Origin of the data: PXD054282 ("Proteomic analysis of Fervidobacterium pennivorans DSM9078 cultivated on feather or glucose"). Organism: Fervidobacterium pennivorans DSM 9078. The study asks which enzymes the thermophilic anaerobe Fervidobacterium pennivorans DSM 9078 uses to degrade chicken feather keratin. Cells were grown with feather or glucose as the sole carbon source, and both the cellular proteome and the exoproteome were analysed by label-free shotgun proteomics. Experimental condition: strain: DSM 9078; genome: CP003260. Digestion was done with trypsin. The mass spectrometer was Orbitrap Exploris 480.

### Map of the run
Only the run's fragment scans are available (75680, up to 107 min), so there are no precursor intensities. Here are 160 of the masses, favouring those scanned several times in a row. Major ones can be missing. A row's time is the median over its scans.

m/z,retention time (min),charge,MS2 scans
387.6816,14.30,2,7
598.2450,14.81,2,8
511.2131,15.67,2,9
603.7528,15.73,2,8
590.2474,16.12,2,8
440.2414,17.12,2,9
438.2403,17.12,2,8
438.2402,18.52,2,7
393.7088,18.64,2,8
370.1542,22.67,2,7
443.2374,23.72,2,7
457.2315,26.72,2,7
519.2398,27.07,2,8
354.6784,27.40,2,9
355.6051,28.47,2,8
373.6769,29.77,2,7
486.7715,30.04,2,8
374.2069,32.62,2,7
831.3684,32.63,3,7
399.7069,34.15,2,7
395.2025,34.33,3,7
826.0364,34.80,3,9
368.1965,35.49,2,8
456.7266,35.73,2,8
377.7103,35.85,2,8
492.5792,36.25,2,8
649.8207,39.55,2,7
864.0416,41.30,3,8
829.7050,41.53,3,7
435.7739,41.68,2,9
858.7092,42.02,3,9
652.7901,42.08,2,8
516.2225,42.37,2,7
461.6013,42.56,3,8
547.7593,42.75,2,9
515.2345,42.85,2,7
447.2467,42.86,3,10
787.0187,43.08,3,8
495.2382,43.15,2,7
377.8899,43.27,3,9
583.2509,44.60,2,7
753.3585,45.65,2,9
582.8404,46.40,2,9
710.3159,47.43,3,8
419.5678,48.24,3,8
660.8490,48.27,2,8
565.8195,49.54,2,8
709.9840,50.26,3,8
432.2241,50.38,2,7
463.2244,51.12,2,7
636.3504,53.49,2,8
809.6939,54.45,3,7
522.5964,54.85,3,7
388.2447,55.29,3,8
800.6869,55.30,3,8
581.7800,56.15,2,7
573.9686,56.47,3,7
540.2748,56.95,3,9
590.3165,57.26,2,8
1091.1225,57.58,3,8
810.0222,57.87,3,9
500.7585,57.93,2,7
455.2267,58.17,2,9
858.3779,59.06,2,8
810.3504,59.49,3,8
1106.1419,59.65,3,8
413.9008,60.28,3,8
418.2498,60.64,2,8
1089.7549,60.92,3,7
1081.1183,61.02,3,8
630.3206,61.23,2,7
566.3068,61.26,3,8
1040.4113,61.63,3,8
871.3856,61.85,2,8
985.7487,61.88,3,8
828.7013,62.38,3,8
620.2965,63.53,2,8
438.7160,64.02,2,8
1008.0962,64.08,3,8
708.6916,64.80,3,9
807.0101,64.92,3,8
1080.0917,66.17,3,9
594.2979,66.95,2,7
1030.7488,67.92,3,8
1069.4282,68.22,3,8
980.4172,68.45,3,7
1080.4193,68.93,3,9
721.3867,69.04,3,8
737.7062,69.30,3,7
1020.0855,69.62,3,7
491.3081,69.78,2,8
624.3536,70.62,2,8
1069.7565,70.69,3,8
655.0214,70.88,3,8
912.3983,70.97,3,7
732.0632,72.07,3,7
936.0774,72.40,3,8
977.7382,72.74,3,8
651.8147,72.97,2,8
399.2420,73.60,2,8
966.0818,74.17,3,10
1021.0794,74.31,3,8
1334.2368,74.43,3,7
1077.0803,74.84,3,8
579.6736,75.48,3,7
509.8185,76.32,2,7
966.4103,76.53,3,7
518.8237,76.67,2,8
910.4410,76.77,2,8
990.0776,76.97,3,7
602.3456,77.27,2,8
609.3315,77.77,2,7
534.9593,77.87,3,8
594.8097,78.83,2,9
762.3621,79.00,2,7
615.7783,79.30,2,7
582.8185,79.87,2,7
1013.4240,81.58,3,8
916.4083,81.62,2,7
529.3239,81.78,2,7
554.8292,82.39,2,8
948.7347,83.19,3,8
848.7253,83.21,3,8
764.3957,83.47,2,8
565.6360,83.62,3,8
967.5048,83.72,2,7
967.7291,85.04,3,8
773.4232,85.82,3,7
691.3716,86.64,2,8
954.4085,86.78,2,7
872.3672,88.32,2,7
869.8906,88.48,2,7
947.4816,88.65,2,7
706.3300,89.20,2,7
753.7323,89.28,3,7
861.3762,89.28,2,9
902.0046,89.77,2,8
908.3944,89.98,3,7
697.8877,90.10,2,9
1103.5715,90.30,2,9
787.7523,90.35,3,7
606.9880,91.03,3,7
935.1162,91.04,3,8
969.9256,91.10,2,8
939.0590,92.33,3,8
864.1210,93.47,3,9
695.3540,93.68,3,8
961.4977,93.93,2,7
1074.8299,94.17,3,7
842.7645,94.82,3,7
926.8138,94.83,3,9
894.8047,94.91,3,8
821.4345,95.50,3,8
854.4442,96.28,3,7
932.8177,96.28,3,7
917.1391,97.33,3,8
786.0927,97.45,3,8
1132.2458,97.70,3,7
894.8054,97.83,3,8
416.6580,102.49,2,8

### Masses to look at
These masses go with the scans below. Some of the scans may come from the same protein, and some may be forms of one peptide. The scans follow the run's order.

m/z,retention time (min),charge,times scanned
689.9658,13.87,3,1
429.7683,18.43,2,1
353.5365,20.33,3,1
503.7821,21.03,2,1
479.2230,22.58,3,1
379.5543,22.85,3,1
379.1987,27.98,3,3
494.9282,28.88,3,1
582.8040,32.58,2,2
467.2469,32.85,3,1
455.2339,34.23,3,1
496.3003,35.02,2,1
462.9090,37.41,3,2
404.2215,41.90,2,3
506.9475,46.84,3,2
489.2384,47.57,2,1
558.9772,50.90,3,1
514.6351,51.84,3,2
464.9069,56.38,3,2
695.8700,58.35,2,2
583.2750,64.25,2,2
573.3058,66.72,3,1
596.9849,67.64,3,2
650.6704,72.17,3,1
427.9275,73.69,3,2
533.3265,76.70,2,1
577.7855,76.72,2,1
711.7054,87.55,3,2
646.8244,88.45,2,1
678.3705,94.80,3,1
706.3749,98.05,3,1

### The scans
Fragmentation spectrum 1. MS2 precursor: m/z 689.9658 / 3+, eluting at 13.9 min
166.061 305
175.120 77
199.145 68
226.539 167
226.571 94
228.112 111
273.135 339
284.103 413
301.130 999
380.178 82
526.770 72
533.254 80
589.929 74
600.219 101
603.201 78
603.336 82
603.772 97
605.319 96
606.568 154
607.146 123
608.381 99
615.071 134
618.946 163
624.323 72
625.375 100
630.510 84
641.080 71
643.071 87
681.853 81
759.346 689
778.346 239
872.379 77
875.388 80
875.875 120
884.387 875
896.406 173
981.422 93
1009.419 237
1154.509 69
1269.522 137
Peptide candidates: {"YHPDTGKDEEHPETC[Carbamidomethyl]PR": "99%"}
Protein: a variant or close relative of Isoleucine--tRNA ligase (ileS, Q9XDB4)
Peak identities:
ion	m/z
y1	175.120
y4	533.254
y6	759.346
y6^2+	380.178
y7	896.406
y10	1269.522
y13^2+	778.346
y15^2+	884.387
y15^3+	589.929
b2	301.130
y15-H2O^2+	875.388
y15-NH3^2+	875.875
a2	273.135

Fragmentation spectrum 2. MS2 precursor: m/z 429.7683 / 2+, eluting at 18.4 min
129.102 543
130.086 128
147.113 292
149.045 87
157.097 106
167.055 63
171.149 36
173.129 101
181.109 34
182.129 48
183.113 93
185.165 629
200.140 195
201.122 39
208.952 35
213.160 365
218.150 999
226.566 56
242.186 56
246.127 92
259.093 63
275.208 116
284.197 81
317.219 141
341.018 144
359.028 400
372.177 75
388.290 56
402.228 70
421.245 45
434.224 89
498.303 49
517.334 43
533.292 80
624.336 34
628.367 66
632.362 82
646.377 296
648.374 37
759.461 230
Peptide candidates: {"VLEEIKK": "95%"}
Protein: Isoleucine--tRNA ligase (ileS, Q9XDB4)
Peak identities:
ion	m/z
y1	147.113
y2	275.208
y3	388.290
y4	517.334
y5	646.377
y6	759.461
b2	213.160
y1-H2O	129.102
y1-NH3	130.086
y5-H2O	628.367
a2	185.165
internal-LEE	372.177

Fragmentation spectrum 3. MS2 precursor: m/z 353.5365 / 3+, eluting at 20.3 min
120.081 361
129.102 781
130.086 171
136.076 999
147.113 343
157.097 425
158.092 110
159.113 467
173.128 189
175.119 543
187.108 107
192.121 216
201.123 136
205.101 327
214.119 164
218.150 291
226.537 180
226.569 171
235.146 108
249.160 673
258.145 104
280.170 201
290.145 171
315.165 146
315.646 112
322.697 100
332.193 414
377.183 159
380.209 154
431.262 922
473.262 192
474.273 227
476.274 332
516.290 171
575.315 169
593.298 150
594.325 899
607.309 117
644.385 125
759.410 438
Peptide candidates: {"ISVDKNNLR": "99%"}
Protein: Isoleucine--tRNA ligase (ileS, Q9XDB4)
Peak identities:
ion	m/z
y1	175.119
y4	516.290
y5	644.385
y5^2+	322.697
y6	759.410
y6^2+	380.209
y8^2+	473.262
b2	201.123
y1-NH3	158.092
a2	173.128

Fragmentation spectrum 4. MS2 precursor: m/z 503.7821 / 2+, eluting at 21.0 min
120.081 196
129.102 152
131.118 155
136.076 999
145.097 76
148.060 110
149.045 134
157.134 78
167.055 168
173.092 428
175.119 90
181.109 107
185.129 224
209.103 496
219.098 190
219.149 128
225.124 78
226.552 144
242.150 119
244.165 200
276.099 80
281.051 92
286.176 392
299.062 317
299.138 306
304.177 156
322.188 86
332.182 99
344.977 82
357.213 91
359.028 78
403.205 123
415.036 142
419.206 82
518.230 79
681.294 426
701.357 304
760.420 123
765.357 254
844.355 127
Peptide candidates: {"FVGKELEGK": "60%"}
Protein: Isoleucine--tRNA ligase (ileS, Q9XDB4), if the peptide is right
Peak identities:
ion	m/z
y7	760.420
y1-H2O	129.102
a2	219.149
immonium F	120.081
Likely also present: YYYDNNR (2+, m/z 504.21): y1 175.119, y3 403.205, y4 518.230, y5 681.294, y6 844.355

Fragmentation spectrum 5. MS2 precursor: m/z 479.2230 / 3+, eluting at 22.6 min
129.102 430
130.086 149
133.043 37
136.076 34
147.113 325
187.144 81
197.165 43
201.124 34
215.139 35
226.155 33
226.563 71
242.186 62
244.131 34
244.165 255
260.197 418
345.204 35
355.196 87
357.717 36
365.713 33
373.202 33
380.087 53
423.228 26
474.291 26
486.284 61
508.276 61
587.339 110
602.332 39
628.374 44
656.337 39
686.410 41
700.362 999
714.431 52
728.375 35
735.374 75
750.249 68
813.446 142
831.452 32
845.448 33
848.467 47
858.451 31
Peptide candidates: {"C[Carbamidomethyl]KDC[Carbamidomethyl]GEVTLEPK": "99%"}
Protein: Isoleucine--tRNA ligase (ileS, Q9XDB4)
Peak identities:
ion	m/z
y1	147.113
y2	244.165
y3	373.202
y4	486.284
y5	587.339
y6	686.410
b6	750.249
y1-H2O	129.102
y1-NH3	130.086
y2-H2O	226.155
y3-H2O	355.196
a1	133.043

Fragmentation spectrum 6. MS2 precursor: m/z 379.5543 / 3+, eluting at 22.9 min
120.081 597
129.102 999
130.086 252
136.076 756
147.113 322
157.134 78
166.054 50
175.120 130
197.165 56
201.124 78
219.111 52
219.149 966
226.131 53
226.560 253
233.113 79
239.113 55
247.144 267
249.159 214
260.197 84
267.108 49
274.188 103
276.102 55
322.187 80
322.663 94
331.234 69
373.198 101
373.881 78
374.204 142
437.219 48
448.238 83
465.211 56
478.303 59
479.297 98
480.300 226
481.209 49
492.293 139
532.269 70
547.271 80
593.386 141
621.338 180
Peptide candidates: {"KLC[Carbamidomethyl]KEFALK": "99%"}
Protein: Isoleucine--tRNA ligase (ileS, Q9XDB4)
Peak identities:
ion	m/z
y1	147.113
y2	260.197
y3	331.234
y4	478.303
y7^2+	448.238
y1-H2O	129.102
y1-NH3	130.086
parent-NH3^3+	373.881
immonium F	120.081

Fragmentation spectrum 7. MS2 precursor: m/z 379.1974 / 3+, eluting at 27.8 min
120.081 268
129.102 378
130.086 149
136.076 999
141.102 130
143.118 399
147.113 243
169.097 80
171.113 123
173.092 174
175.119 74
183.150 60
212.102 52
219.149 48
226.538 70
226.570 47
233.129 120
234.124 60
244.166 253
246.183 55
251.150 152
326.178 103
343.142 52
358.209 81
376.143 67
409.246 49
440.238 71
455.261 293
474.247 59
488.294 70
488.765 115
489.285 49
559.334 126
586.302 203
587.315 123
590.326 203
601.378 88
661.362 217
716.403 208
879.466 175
Peptide candidates: {"LHPDYTYVK": "80%"}
Protein: Isoleucine--tRNA ligase (ileS, Q9XDB4), if the peptide is right
Peak identities:
ion	m/z
y1	147.113
y2	246.183
y3	409.246
b2	251.150
y1-H2O	129.102
y1-NH3	130.086
immonium Y	136.076

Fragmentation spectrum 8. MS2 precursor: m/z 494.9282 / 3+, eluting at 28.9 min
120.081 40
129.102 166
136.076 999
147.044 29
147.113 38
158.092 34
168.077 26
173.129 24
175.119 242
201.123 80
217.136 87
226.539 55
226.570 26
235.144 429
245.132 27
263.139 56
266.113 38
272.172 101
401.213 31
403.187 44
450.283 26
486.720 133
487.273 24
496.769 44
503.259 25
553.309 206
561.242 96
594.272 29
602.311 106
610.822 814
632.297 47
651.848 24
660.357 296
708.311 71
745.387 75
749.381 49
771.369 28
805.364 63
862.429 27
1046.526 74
Peptide candidates: {"YVDIQREEFKR": "99%"}
Protein: Isoleucine--tRNA ligase (ileS, Q9XDB4)
Peak identities:
ion	m/z
y1	175.119
y3	450.283
y7^2+	496.769
y8^2+	553.309
y9^2+	610.822
y10^2+	660.357
b2	263.139
y1-NH3	158.092
y9-NH3^2+	602.311
y10-NH3^2+	651.848
b2-H2O	245.132
a2	235.144
immonium F	120.081
immonium Y	136.076

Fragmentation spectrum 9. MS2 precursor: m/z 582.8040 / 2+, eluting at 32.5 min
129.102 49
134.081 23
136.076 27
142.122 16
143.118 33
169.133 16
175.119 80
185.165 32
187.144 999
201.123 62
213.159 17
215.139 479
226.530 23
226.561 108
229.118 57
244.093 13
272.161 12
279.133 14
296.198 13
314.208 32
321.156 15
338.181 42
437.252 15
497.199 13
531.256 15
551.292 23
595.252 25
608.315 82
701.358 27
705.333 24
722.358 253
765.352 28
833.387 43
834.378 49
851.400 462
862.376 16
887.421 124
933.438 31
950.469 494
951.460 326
Peptide candidates: {"TLVENGNVYR": "99%"}
Protein: Isoleucine--tRNA ligase (ileS, Q9XDB4)
Peak identities:
ion	m/z
y1	175.119
y2	338.181
y3	437.252
y4	551.292
y5	608.315
y6	722.358
y7	851.400
y8	950.469
b2	215.139
b3	314.208
y2-NH3	321.156
y6-NH3	705.333
y7-H2O	833.387
y7-NH3	834.378
y8-NH3	933.438
b3-H2O	296.198
a2	187.144
internal-LV-CO	185.165
internal-VE-CO	201.123
internal-LV	213.159
internal-VE	229.118
internal-EN	244.093
immonium Y	136.076

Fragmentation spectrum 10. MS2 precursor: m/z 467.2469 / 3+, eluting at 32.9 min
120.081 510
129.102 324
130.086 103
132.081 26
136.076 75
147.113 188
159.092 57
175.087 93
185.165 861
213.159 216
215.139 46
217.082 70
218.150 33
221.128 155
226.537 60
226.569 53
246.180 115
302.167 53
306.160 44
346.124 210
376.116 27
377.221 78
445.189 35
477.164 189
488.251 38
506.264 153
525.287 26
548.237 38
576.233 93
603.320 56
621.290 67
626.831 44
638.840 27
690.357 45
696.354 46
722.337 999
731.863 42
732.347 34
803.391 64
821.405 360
Peptide candidates: {"FWEEKEIYKK": "60%"}
Protein: Isoleucine--tRNA ligase (ileS, Q9XDB4), if the peptide is right
Peak identities:
ion	m/z
y1	147.113
y9^2+	626.831
y1-H2O	129.102
y1-NH3	130.086
y8-NH3^2+	525.287
b3-H2O	445.189
a2	306.160
immonium F	120.081
immonium Y	136.076
immonium W	159.092

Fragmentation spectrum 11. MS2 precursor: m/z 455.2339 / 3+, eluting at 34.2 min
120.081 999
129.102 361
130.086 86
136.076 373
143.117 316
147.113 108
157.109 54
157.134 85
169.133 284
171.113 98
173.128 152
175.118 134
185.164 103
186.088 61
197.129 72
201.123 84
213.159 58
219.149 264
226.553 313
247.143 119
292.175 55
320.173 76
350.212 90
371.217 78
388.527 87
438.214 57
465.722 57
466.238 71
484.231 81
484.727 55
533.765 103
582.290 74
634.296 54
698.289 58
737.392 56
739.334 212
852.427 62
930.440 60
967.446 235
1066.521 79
Peptide candidates: {"LSPVDDEGRFTK": "99%"}
Protein: Isoleucine--tRNA ligase (ileS, Q9XDB4)
Peak identities:
ion	m/z
y1	147.113
y6	737.392
y7	852.427
y8	967.446
y8^2+	484.231
y9	1066.521
y9^2+	533.765
y10^2+	582.290
y10^3+	388.527
b2	201.123
y1-H2O	129.102
y1-NH3	130.086
a2	173.128
immonium F	120.081

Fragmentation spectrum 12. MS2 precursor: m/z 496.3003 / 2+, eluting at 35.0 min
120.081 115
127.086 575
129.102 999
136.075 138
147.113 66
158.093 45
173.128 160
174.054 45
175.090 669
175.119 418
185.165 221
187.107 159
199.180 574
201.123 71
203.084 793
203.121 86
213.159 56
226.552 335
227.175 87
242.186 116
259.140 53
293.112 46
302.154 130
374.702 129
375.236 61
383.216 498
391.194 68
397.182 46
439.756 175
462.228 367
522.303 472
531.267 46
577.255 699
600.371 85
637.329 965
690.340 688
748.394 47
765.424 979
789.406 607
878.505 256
Peptide candidates: {"ILKDFVTR": "99%"}
Protein: Isoleucine--tRNA ligase (ileS, Q9XDB4)
Peak identities:
ion	m/z
y1	175.119
y3	375.236
y4	522.303
y5	637.329
y6	765.424
y6^2+	383.216
y7	878.505
y7^2+	439.756
b2	227.175
y1-NH3	158.093
y2-NH3	259.140
y6-NH3	748.394
y6-NH3^2+	374.702
a2	199.180
internal-VT-CO	173.128
internal-VT	201.123
internal-LK	242.186
internal-KDF	391.194
immonium F	120.081

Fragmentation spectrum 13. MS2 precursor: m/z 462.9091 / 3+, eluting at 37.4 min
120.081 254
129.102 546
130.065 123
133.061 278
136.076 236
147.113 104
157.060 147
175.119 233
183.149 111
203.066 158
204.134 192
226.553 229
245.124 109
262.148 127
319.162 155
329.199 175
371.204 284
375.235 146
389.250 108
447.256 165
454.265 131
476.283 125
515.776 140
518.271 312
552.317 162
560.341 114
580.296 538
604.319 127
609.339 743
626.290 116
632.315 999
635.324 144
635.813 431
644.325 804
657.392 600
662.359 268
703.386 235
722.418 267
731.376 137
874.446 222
Peptide candidates: {"VQERPDWTISR": "99%"}
Protein: Isoleucine--tRNA ligase (ileS, Q9XDB4)
Peak identities:
ion	m/z
y1	175.119
y2	262.148
y3	375.235
y4	476.283
y5	662.359
y7	874.446
y8^2+	515.776
y9^2+	580.296
y10^2+	644.325
y2-NH3	245.124
y10-H2O^2+	635.324
y10-NH3^2+	635.813

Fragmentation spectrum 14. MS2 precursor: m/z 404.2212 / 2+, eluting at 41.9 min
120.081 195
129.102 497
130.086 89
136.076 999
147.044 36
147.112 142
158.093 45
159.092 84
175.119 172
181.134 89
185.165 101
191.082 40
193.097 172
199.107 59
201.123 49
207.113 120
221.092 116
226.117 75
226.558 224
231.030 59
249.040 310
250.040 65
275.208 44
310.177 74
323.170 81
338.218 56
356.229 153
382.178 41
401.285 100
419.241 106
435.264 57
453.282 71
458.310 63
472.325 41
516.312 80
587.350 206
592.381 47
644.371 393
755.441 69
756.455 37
Peptide candidates: {"YGADILR": "99%"}
Protein: Isoleucine--tRNA ligase (ileS, Q9XDB4)
Peak identities:
ion	m/z
y1	175.119
y3	401.285
y4	516.312
y5	587.350
y6	644.371
b2	221.092
y1-NH3	158.093
a2	193.097
immonium Y	136.076

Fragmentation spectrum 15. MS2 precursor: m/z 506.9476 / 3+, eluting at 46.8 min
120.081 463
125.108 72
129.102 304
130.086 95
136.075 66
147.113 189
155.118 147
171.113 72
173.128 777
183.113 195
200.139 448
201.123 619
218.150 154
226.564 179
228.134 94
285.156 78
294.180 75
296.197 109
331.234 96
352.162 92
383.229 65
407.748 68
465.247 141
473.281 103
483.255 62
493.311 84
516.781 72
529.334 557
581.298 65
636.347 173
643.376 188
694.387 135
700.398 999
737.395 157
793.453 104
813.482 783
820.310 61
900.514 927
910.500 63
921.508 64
Peptide candidates: {"NIIEQQVEVYRK": "90%"}
Protein: Isoleucine--tRNA ligase (ileS, Q9XDB4)
Peak identities:
ion	m/z
y1	147.113
y5	694.387
y6	793.453
y7	921.508
b2	228.134
y1-H2O	129.102
y1-NH3	130.086
y8-NH3^2+	516.781
b5-NH3	581.298
a2	200.139
immonium Y	136.075
Likely also present: LSLGNPTIAK (2+, m/z 507.30): b2 201.123, y2 218.150, y3 331.234, y5 529.334, y6 643.376, y7 700.398, y8 813.482, y9 900.514

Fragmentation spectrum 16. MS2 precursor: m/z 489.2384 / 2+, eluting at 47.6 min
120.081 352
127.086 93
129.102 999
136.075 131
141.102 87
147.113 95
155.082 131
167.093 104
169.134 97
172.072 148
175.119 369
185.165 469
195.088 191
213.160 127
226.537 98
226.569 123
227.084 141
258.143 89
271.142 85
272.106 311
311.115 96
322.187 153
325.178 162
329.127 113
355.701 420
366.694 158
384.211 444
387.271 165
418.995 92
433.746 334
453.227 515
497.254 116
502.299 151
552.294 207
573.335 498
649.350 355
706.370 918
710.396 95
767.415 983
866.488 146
Peptide candidates: {"C[Pyro-carbamidomethyl]KGPVMFR": "75%"}
Protein: Isoleucine--tRNA ligase (ileS, Q9XDB4), if the peptide is right
Peak identities:
ion	m/z
y1	175.119
y2	322.187
y3	453.227
y4	552.294
y5	649.350
y5^2+	325.178
y6	706.370
b2	272.106
b3	329.127
b3-H2O	311.115
immonium F	120.081

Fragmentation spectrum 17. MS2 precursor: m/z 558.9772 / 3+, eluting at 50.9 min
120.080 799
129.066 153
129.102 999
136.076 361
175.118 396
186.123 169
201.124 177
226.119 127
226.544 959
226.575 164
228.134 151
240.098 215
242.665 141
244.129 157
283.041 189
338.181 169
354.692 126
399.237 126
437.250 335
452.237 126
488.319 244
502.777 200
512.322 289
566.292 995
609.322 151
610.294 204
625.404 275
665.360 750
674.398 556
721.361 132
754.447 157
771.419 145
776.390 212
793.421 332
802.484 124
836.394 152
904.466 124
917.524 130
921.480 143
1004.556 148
Peptide candidates: {"VGKNIIEQQVEVYR": "99%"}
Protein: Isoleucine--tRNA ligase (ileS, Q9XDB4)
Peak identities:
ion	m/z
y1	175.118
y2	338.181
y3	437.250
y4	566.292
y5	665.360
y6	793.421
y7	921.480
b4	399.237
b5	512.322
b6	625.404
b7	754.447
y6-NH3	776.390
y7-NH3	904.466
y7-H2O^2+	452.237
a2	129.102
internal-GK	186.123
internal-NI	228.134
immonium Y	136.076

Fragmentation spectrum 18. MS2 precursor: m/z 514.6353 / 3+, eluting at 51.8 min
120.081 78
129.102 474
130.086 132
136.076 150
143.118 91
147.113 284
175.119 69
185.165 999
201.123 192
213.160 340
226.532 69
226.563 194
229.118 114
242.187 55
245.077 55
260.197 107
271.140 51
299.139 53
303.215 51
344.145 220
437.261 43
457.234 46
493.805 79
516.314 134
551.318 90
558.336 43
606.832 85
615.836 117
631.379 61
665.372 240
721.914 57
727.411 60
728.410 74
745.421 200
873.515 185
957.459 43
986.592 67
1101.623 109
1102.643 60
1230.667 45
Peptide candidates: {"VIVEDLKNNGSLIK": "99%"}
Protein: Isoleucine--tRNA ligase (ileS, Q9XDB4)
Peak identities:
ion	m/z
y1	147.113
y2	260.197
y6	631.379
y7	745.421
y8	873.515
y8^2+	437.261
y9	986.592
y9^2+	493.805
y10	1101.623
y10^2+	551.318
y11	1230.667
y11^2+	615.836
y12^2+	665.372
y13^2+	721.914
b2	213.160
y1-H2O	129.102
y1-NH3	130.086
y2-H2O	242.187
y7-H2O	727.411
y11-H2O^2+	606.832
a2	185.165
internal-SL	201.123
internal-VE	229.118
internal-ED	245.077
internal-VED	344.145

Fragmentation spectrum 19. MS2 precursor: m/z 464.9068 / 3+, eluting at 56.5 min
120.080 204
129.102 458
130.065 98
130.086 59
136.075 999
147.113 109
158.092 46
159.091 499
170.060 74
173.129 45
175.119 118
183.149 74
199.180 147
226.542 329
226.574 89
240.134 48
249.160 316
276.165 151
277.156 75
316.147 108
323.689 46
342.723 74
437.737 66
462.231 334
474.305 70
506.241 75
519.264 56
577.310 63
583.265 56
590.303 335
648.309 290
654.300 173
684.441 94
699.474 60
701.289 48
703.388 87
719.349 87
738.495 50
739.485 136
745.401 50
Peptide candidates: {"VKWYPAWGETR": "99%"}
Protein: Isoleucine--tRNA ligase (ileS, Q9XDB4)
Peak identities:
ion	m/z
y1	175.119
y2	276.165
y4	462.231
y5	648.309
y6	719.349
b4	577.310
b6	745.401
y1-NH3	158.092
y5-NH3^2+	316.147
immonium Y	136.075
immonium W	159.091

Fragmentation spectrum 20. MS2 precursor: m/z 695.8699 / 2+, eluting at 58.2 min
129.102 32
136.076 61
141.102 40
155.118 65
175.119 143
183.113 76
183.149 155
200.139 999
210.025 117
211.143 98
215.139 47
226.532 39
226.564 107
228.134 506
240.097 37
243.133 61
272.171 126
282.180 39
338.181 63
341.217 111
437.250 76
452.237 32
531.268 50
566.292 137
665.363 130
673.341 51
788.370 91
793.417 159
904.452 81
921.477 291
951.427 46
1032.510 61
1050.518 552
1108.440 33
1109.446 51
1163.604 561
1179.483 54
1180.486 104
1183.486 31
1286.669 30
Relative to scan 15, the neutral mass is about 128.10 Da lighter. Shared peaks include scan 15's b2. Moved by the same mass: that scan's y5 to 566.292 (y4 here), y6 to 665.363 (y5 here), y7 to 793.417 (y6 here).
Peptide candidates: {"NIIEQQVEVYR": "99%"}
Protein: Isoleucine--tRNA ligase (ileS, Q9XDB4)
Peak identities:
ion	m/z
y1	175.119
y2	338.181
y3	437.250
y4	566.292
y5	665.363
y6	793.417
y7	921.477
y8	1050.518
y9	1163.604
b2	228.134
b3	341.217
y7-NH3	904.452
y7-H2O^2+	452.237
y8-H2O	1032.510
a2	200.139
internal-IE-CO	215.139
internal-IE	243.133
immonium Y	136.076

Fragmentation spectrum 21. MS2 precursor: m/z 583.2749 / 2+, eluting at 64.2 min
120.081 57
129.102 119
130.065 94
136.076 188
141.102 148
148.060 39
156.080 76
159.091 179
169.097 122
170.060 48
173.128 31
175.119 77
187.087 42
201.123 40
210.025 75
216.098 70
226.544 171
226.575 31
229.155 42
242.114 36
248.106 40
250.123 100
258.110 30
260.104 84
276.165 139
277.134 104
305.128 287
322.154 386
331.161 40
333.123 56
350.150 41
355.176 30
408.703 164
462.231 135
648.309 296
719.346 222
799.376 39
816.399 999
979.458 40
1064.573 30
Relative to scan 19, the neutral mass is about 227.16 Da lighter. The peaks in common include that scan's y1, y2, y4, y5 and y6. Moved by the same mass: that scan's b4 to 350.150 (b2 here).
Peptide candidates: {"WYPAWGETR": "99%"}
Protein: Isoleucine--tRNA ligase (ileS, Q9XDB4)
Peak identities:
ion	m/z
y1	175.119
y2	276.165
y4	462.231
y5	648.309
y6	719.346
y7	816.399
y7^2+	408.703
y8	979.458
b2	350.150
y7-NH3	799.376
a2	322.154
internal-PA-CO	141.102
internal-PA	169.097
internal-PAW	355.176
immonium Y	136.076
immonium W	159.091

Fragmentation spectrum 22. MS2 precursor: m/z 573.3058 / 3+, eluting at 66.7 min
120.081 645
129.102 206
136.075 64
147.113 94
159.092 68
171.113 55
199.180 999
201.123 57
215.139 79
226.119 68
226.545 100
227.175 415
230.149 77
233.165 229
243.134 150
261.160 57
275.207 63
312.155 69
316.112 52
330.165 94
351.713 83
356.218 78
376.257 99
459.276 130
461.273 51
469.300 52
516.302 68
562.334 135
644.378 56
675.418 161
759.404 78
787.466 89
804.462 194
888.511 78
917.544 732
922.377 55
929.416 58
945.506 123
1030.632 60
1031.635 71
Peptide candidates: {"TPQWFISVDKNNLR": "60%"}
Protein: Isoleucine--tRNA ligase (ileS, Q9XDB4), if the peptide is right
Peak identities:
ion	m/z
y5	644.378
y6	759.404
y8	945.506
a2	171.113
immonium F	120.081
immonium W	159.092

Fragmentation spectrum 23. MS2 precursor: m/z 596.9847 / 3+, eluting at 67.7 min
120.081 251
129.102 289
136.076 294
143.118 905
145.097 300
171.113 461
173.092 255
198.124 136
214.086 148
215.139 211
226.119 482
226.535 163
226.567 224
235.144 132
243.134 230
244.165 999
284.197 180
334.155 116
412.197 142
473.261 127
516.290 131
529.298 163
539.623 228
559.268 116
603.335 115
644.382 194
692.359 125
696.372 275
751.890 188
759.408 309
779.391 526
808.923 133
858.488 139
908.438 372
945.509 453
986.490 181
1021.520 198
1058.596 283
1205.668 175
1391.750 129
Compared with scan 3, this peptide measures about 730.34 Da heavier. Shared peaks include that scan's y4, y5, y6 and y8^2+.
Peptide candidates: {"ATPQWFISVDKNNLR": "99%"}
Protein: Isoleucine--tRNA ligase (ileS, Q9XDB4)
Peak identities:
ion	m/z
y4	516.290
y5	644.382
y6	759.408
y7	858.488
y8	945.509
y8^2+	473.261
y9	1058.596
y10	1205.668
y10^2+	603.335
y11	1391.750
y11^2+	696.372
y13^2+	808.923
y13^3+	539.623
b2	173.092
y12-NH3^2+	751.890
a2	145.097
internal-PQW	412.197
internal-PQWF	559.268
immonium F	120.081
Likely also present: GILESYGLDPK (2+, m/z 596.32): b2 171.113, y2 244.165, b3 284.197, y5 529.298, y6 692.359, y7 779.391, y8 908.438, y9 1021.520

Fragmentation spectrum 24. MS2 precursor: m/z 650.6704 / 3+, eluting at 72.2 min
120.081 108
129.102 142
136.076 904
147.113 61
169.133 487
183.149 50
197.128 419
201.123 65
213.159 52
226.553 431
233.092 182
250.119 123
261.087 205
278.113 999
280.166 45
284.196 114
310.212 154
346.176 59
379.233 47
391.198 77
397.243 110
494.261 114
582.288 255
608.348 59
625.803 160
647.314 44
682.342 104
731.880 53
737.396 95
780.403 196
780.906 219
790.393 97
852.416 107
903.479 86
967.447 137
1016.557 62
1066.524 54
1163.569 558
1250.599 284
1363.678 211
Relative to scan 11, the neutral mass is about 586.31 Da heavier. The peaks in common include scan 11's y1, y6, y7, y8, y9 and y10^2+.
Peptide candidates: {"YNLPVLSPVDDEGRFTK": "99%"}
Protein: Isoleucine--tRNA ligase (ileS, Q9XDB4)
Peak identities:
ion	m/z
y1	147.113
y5	608.348
y6	737.396
y7	852.416
y8	967.447
y9	1066.524
y10	1163.569
y10^2+	582.288
y11	1250.599
y11^2+	625.803
y12	1363.678
y12^2+	682.342
y13^2+	731.880
y14^2+	780.403
b2	278.113
b3	391.198
y1-H2O	129.102
b2-NH3	261.087
a2	250.119
internal-PV-CO	169.133
internal-PV	197.128
internal-LS	201.123
internal-VL	213.159
internal-LPV	310.212
internal-PVLS	397.243
immonium F	120.081
immonium Y	136.076
y14^2+ isotope	780.906
Likely also present: LGLLIEETVNAK (2+, m/z 650.38): b3 284.196, y7 790.393, y8 903.479, y9 1016.557

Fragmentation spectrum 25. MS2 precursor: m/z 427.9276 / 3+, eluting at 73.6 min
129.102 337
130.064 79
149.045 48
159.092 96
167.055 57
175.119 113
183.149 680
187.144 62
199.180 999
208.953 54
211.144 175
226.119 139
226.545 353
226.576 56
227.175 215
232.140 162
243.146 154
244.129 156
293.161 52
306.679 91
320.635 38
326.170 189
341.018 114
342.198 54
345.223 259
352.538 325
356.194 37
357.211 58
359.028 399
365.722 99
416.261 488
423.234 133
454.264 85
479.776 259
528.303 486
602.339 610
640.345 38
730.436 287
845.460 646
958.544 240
Peptide candidates: {"LLPLDKWALGR": "99%"}
Protein: Isoleucine--tRNA ligase (ileS, Q9XDB4)
Peak identities:
ion	m/z
y1	175.119
y2	232.140
y3	345.223
y4	416.261
y5	602.339
y6	730.436
y6^2+	365.722
y7	845.460
y7^2+	423.234
y8	958.544
y8^2+	479.776
y9^2+	528.303
y9^3+	352.538
b2	227.175
y5-NH3^2+	293.161
y6-NH3^2+	357.211
a2	199.180
internal-LP-CO	183.149
internal-LP	211.144
internal-DK	244.129
internal-PLD	326.170
internal-PLDK	454.264
internal-PLDKW	640.345
immonium W	159.092

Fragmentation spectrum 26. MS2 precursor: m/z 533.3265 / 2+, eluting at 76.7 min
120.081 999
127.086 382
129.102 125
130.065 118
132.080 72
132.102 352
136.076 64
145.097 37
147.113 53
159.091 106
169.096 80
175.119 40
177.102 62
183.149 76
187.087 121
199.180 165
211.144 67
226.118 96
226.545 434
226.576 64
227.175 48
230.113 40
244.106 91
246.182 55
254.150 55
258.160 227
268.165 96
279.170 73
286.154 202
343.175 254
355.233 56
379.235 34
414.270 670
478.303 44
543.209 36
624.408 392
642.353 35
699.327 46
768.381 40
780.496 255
Peptide candidates: {"VWGVPIPAVK": "99%"}
Protein: Isoleucine--tRNA ligase (ileS, Q9XDB4)
Peak identities:
ion	m/z
y1	147.113
y2	246.182
y4	414.270
y6	624.408
y8	780.496
b2	286.154
b3	343.175
y1-H2O	129.102
a2	258.160
internal-GVP	254.150
internal-PAV	268.165
internal-PIPA	379.235
internal-PIPAV	478.303
immonium W	159.091

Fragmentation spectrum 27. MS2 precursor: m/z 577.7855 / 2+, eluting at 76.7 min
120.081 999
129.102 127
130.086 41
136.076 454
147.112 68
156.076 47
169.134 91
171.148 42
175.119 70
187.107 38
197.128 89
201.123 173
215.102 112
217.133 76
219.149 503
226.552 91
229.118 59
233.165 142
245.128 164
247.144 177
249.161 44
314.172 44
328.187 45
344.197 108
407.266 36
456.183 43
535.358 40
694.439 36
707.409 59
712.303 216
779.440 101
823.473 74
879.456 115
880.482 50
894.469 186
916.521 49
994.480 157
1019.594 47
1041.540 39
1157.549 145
Peptide candidates: {"VPFVPGWDTH": "40%"}
Protein: Isoleucine--tRNA ligase (ileS, Q9XDB4), if the peptide is right
Peak identities:
ion	m/z
y1	156.076
y6	712.303
b2	197.128
b3	344.197
a2	169.134
immonium F	120.081

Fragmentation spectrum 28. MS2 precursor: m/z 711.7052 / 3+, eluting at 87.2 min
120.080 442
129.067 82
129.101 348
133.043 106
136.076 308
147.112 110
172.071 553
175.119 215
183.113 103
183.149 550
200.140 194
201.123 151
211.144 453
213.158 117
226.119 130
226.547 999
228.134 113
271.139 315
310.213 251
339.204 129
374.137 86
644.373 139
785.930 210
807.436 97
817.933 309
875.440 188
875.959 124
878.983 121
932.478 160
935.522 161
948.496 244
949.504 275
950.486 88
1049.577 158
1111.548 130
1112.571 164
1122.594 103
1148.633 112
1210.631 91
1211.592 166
Peptide candidates: {"GNVIDPM[Oxidation]EIVNKYGADILR": "98%"}
Protein: Isoleucine--tRNA ligase (ileS, Q9XDB4)
Peak identities:
ion	m/z
y1	175.119
y6	644.373
y7	807.436
y8	935.522
y9	1049.577
y10	1148.633
y14^2+	817.933
y15^2+	875.440
b2	172.071
b3	271.139
y14-CH4SO^2+	785.930
internal-PM[Oxidation]E	374.137
immonium Y	136.076

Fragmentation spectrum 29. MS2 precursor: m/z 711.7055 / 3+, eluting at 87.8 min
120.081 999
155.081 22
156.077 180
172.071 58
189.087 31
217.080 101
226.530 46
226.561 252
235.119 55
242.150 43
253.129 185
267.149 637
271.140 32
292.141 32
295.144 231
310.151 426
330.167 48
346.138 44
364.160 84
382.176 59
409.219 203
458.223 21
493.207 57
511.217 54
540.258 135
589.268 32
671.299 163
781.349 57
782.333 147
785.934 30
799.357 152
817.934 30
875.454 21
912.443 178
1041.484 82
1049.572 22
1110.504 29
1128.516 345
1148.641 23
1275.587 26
The same precursor as scan 28. The peaks in common include that scan's b2, b3, y9, y10 and y14^2+.
Peptide candidates: {"GNVIDPM[Oxidation]EIVNKYGADILR": "85%"}
Protein: Isoleucine--tRNA ligase (ileS, Q9XDB4)
Peak identities:
ion	m/z
y9	1049.572
y10	1148.641
y14^2+	817.934
b2	172.071
b3	271.140
y14-CH4SO^2+	785.934
b3-H2O	253.129

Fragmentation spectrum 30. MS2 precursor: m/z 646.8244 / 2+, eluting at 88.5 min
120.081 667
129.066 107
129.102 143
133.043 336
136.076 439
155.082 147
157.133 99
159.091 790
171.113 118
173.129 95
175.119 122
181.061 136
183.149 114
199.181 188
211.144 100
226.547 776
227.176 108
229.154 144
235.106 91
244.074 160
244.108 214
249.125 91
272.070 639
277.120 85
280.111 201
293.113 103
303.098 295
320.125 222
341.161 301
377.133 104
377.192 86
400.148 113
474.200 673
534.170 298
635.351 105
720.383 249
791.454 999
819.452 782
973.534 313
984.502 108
Peptide candidates: {"GYRVPFVPGWD": "65%"}
Protein: Isoleucine--tRNA ligase (ileS, Q9XDB4), if the peptide is right
Peak identities:
ion	m/z
y2	320.125
y4	474.200
b3	377.192
b6	720.383
b7	819.452
b9	973.534
a7	791.454
internal-PGW	341.161
immonium F	120.081
immonium Y	136.076
immonium W	159.091

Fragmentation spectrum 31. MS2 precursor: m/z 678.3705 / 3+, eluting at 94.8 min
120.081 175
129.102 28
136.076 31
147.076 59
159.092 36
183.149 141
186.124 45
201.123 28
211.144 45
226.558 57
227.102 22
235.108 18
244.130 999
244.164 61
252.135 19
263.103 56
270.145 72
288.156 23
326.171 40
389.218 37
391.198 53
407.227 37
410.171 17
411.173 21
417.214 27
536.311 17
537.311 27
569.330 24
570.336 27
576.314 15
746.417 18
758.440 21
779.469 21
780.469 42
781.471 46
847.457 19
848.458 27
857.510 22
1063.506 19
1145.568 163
Peptide candidates: {"IKVDEEYWIVAEGLLQK": "60%"}
Protein: Isoleucine--tRNA ligase (ileS, Q9XDB4), if the peptide is right
Peak identities:
ion	m/z
y7	758.440
y8	857.510
b8	1063.506
y1-H2O	129.102
y10-NH3^2+	570.336
immonium Y	136.076
immonium W	159.092

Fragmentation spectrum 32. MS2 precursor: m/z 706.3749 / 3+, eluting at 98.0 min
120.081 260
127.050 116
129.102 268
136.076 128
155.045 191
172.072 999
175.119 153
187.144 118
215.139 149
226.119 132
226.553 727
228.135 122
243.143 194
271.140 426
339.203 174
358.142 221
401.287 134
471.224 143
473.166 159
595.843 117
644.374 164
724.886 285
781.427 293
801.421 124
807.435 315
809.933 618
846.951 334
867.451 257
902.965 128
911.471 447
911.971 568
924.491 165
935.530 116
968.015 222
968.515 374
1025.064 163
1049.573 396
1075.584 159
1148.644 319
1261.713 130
Compared with scan 28, this peptide measures about 15.99 Da lighter. Recurring here: that scan's b2, b3, y1, y6, y7, y8, y9 and y10. Shifted by that mass, divided by the ion's charge: that scan's y14^2+ to 809.933, y15^2+ to 867.451.
Peptide candidates: {"GNVIDPMEIVNKYGADILR": "99%"}
Protein: Isoleucine--tRNA ligase (ileS, Q9XDB4)
Peak identities:
ion	m/z
y1	175.119
y3	401.287
y6	644.374
y7	807.435
y8	935.530
y9	1049.573
y10	1148.644
y14^2+	809.933
y15^2+	867.451
b2	172.072
b3	271.140
y14-NH3^2+	801.421
b2-NH3	155.045
a3	243.143
internal-PME	358.142
internal-PMEI	471.224
internal-DPME	473.166
immonium Y	136.076

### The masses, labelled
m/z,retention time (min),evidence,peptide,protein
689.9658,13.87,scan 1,YHPDTGKDEEHPETC[Carbamidomethyl]PR,a variant or close relative of ileS
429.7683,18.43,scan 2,VLEEIKK,ileS
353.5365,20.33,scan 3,ISVDKNNLR,ileS
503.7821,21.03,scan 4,FVGKELEGK (uncertain),"ileS, if the peptide is right"
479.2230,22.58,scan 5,C[Carbamidomethyl]KDC[Carbamidomethyl]GEVTLEPK,ileS
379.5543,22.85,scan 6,KLC[Carbamidomethyl]KEFALK,ileS
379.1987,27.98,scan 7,LHPDYTYVK (uncertain),"ileS, if the peptide is right"
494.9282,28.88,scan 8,YVDIQREEFKR,ileS
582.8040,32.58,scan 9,TLVENGNVYR,ileS
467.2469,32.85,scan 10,FWEEKEIYKK (uncertain),"ileS, if the peptide is right"
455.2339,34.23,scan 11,LSPVDDEGRFTK,ileS
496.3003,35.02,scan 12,ILKDFVTR,ileS
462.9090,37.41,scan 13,VQERPDWTISR,ileS
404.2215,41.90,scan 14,YGADILR,ileS
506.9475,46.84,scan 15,NIIEQQVEVYRK,ileS
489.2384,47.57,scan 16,C[Pyro-carbamidomethyl]KGPVMFR (uncertain),"ileS, if the peptide is right"
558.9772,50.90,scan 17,VGKNIIEQQVEVYR,ileS
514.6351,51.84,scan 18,VIVEDLKNNGSLIK,ileS
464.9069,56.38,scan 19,VKWYPAWGETR,ileS
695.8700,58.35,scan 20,NIIEQQVEVYR,ileS
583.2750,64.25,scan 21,WYPAWGETR,ileS
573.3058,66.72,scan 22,TPQWFISVDKNNLR (uncertain),"ileS, if the peptide is right"
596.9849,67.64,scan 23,ATPQWFISVDKNNLR,ileS
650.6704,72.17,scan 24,YNLPVLSPVDDEGRFTK,ileS
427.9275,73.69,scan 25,LLPLDKWALGR,ileS
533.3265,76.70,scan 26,VWGVPIPAVK,ileS
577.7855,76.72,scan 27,VPFVPGWDTH (only a guess),"ileS, if the peptide is right"
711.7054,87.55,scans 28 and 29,GNVIDPM[Oxidation]EIVNKYGADILR,ileS
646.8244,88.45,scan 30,GYRVPFVPGWD (uncertain),"ileS, if the peptide is right"
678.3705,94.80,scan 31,IKVDEEYWIVAEGLLQK (uncertain),"ileS, if the peptide is right"
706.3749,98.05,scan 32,GNVIDPMEIVNKYGADILR,ileS

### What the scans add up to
- Scans 1, 2, 3, 5, 6, 8, 9, 11, 12, 13, 14, 15, 17, 18, 19, 20, 21, 23, 24, 25, 26, 28, 29 and 32: 22 peptides of Isoleucine--tRNA ligase (ileS, Q9XDB4) or of its close relatives. Scans 4, 7, 10, 16, 22, 27, 30 and 31 may belong here too.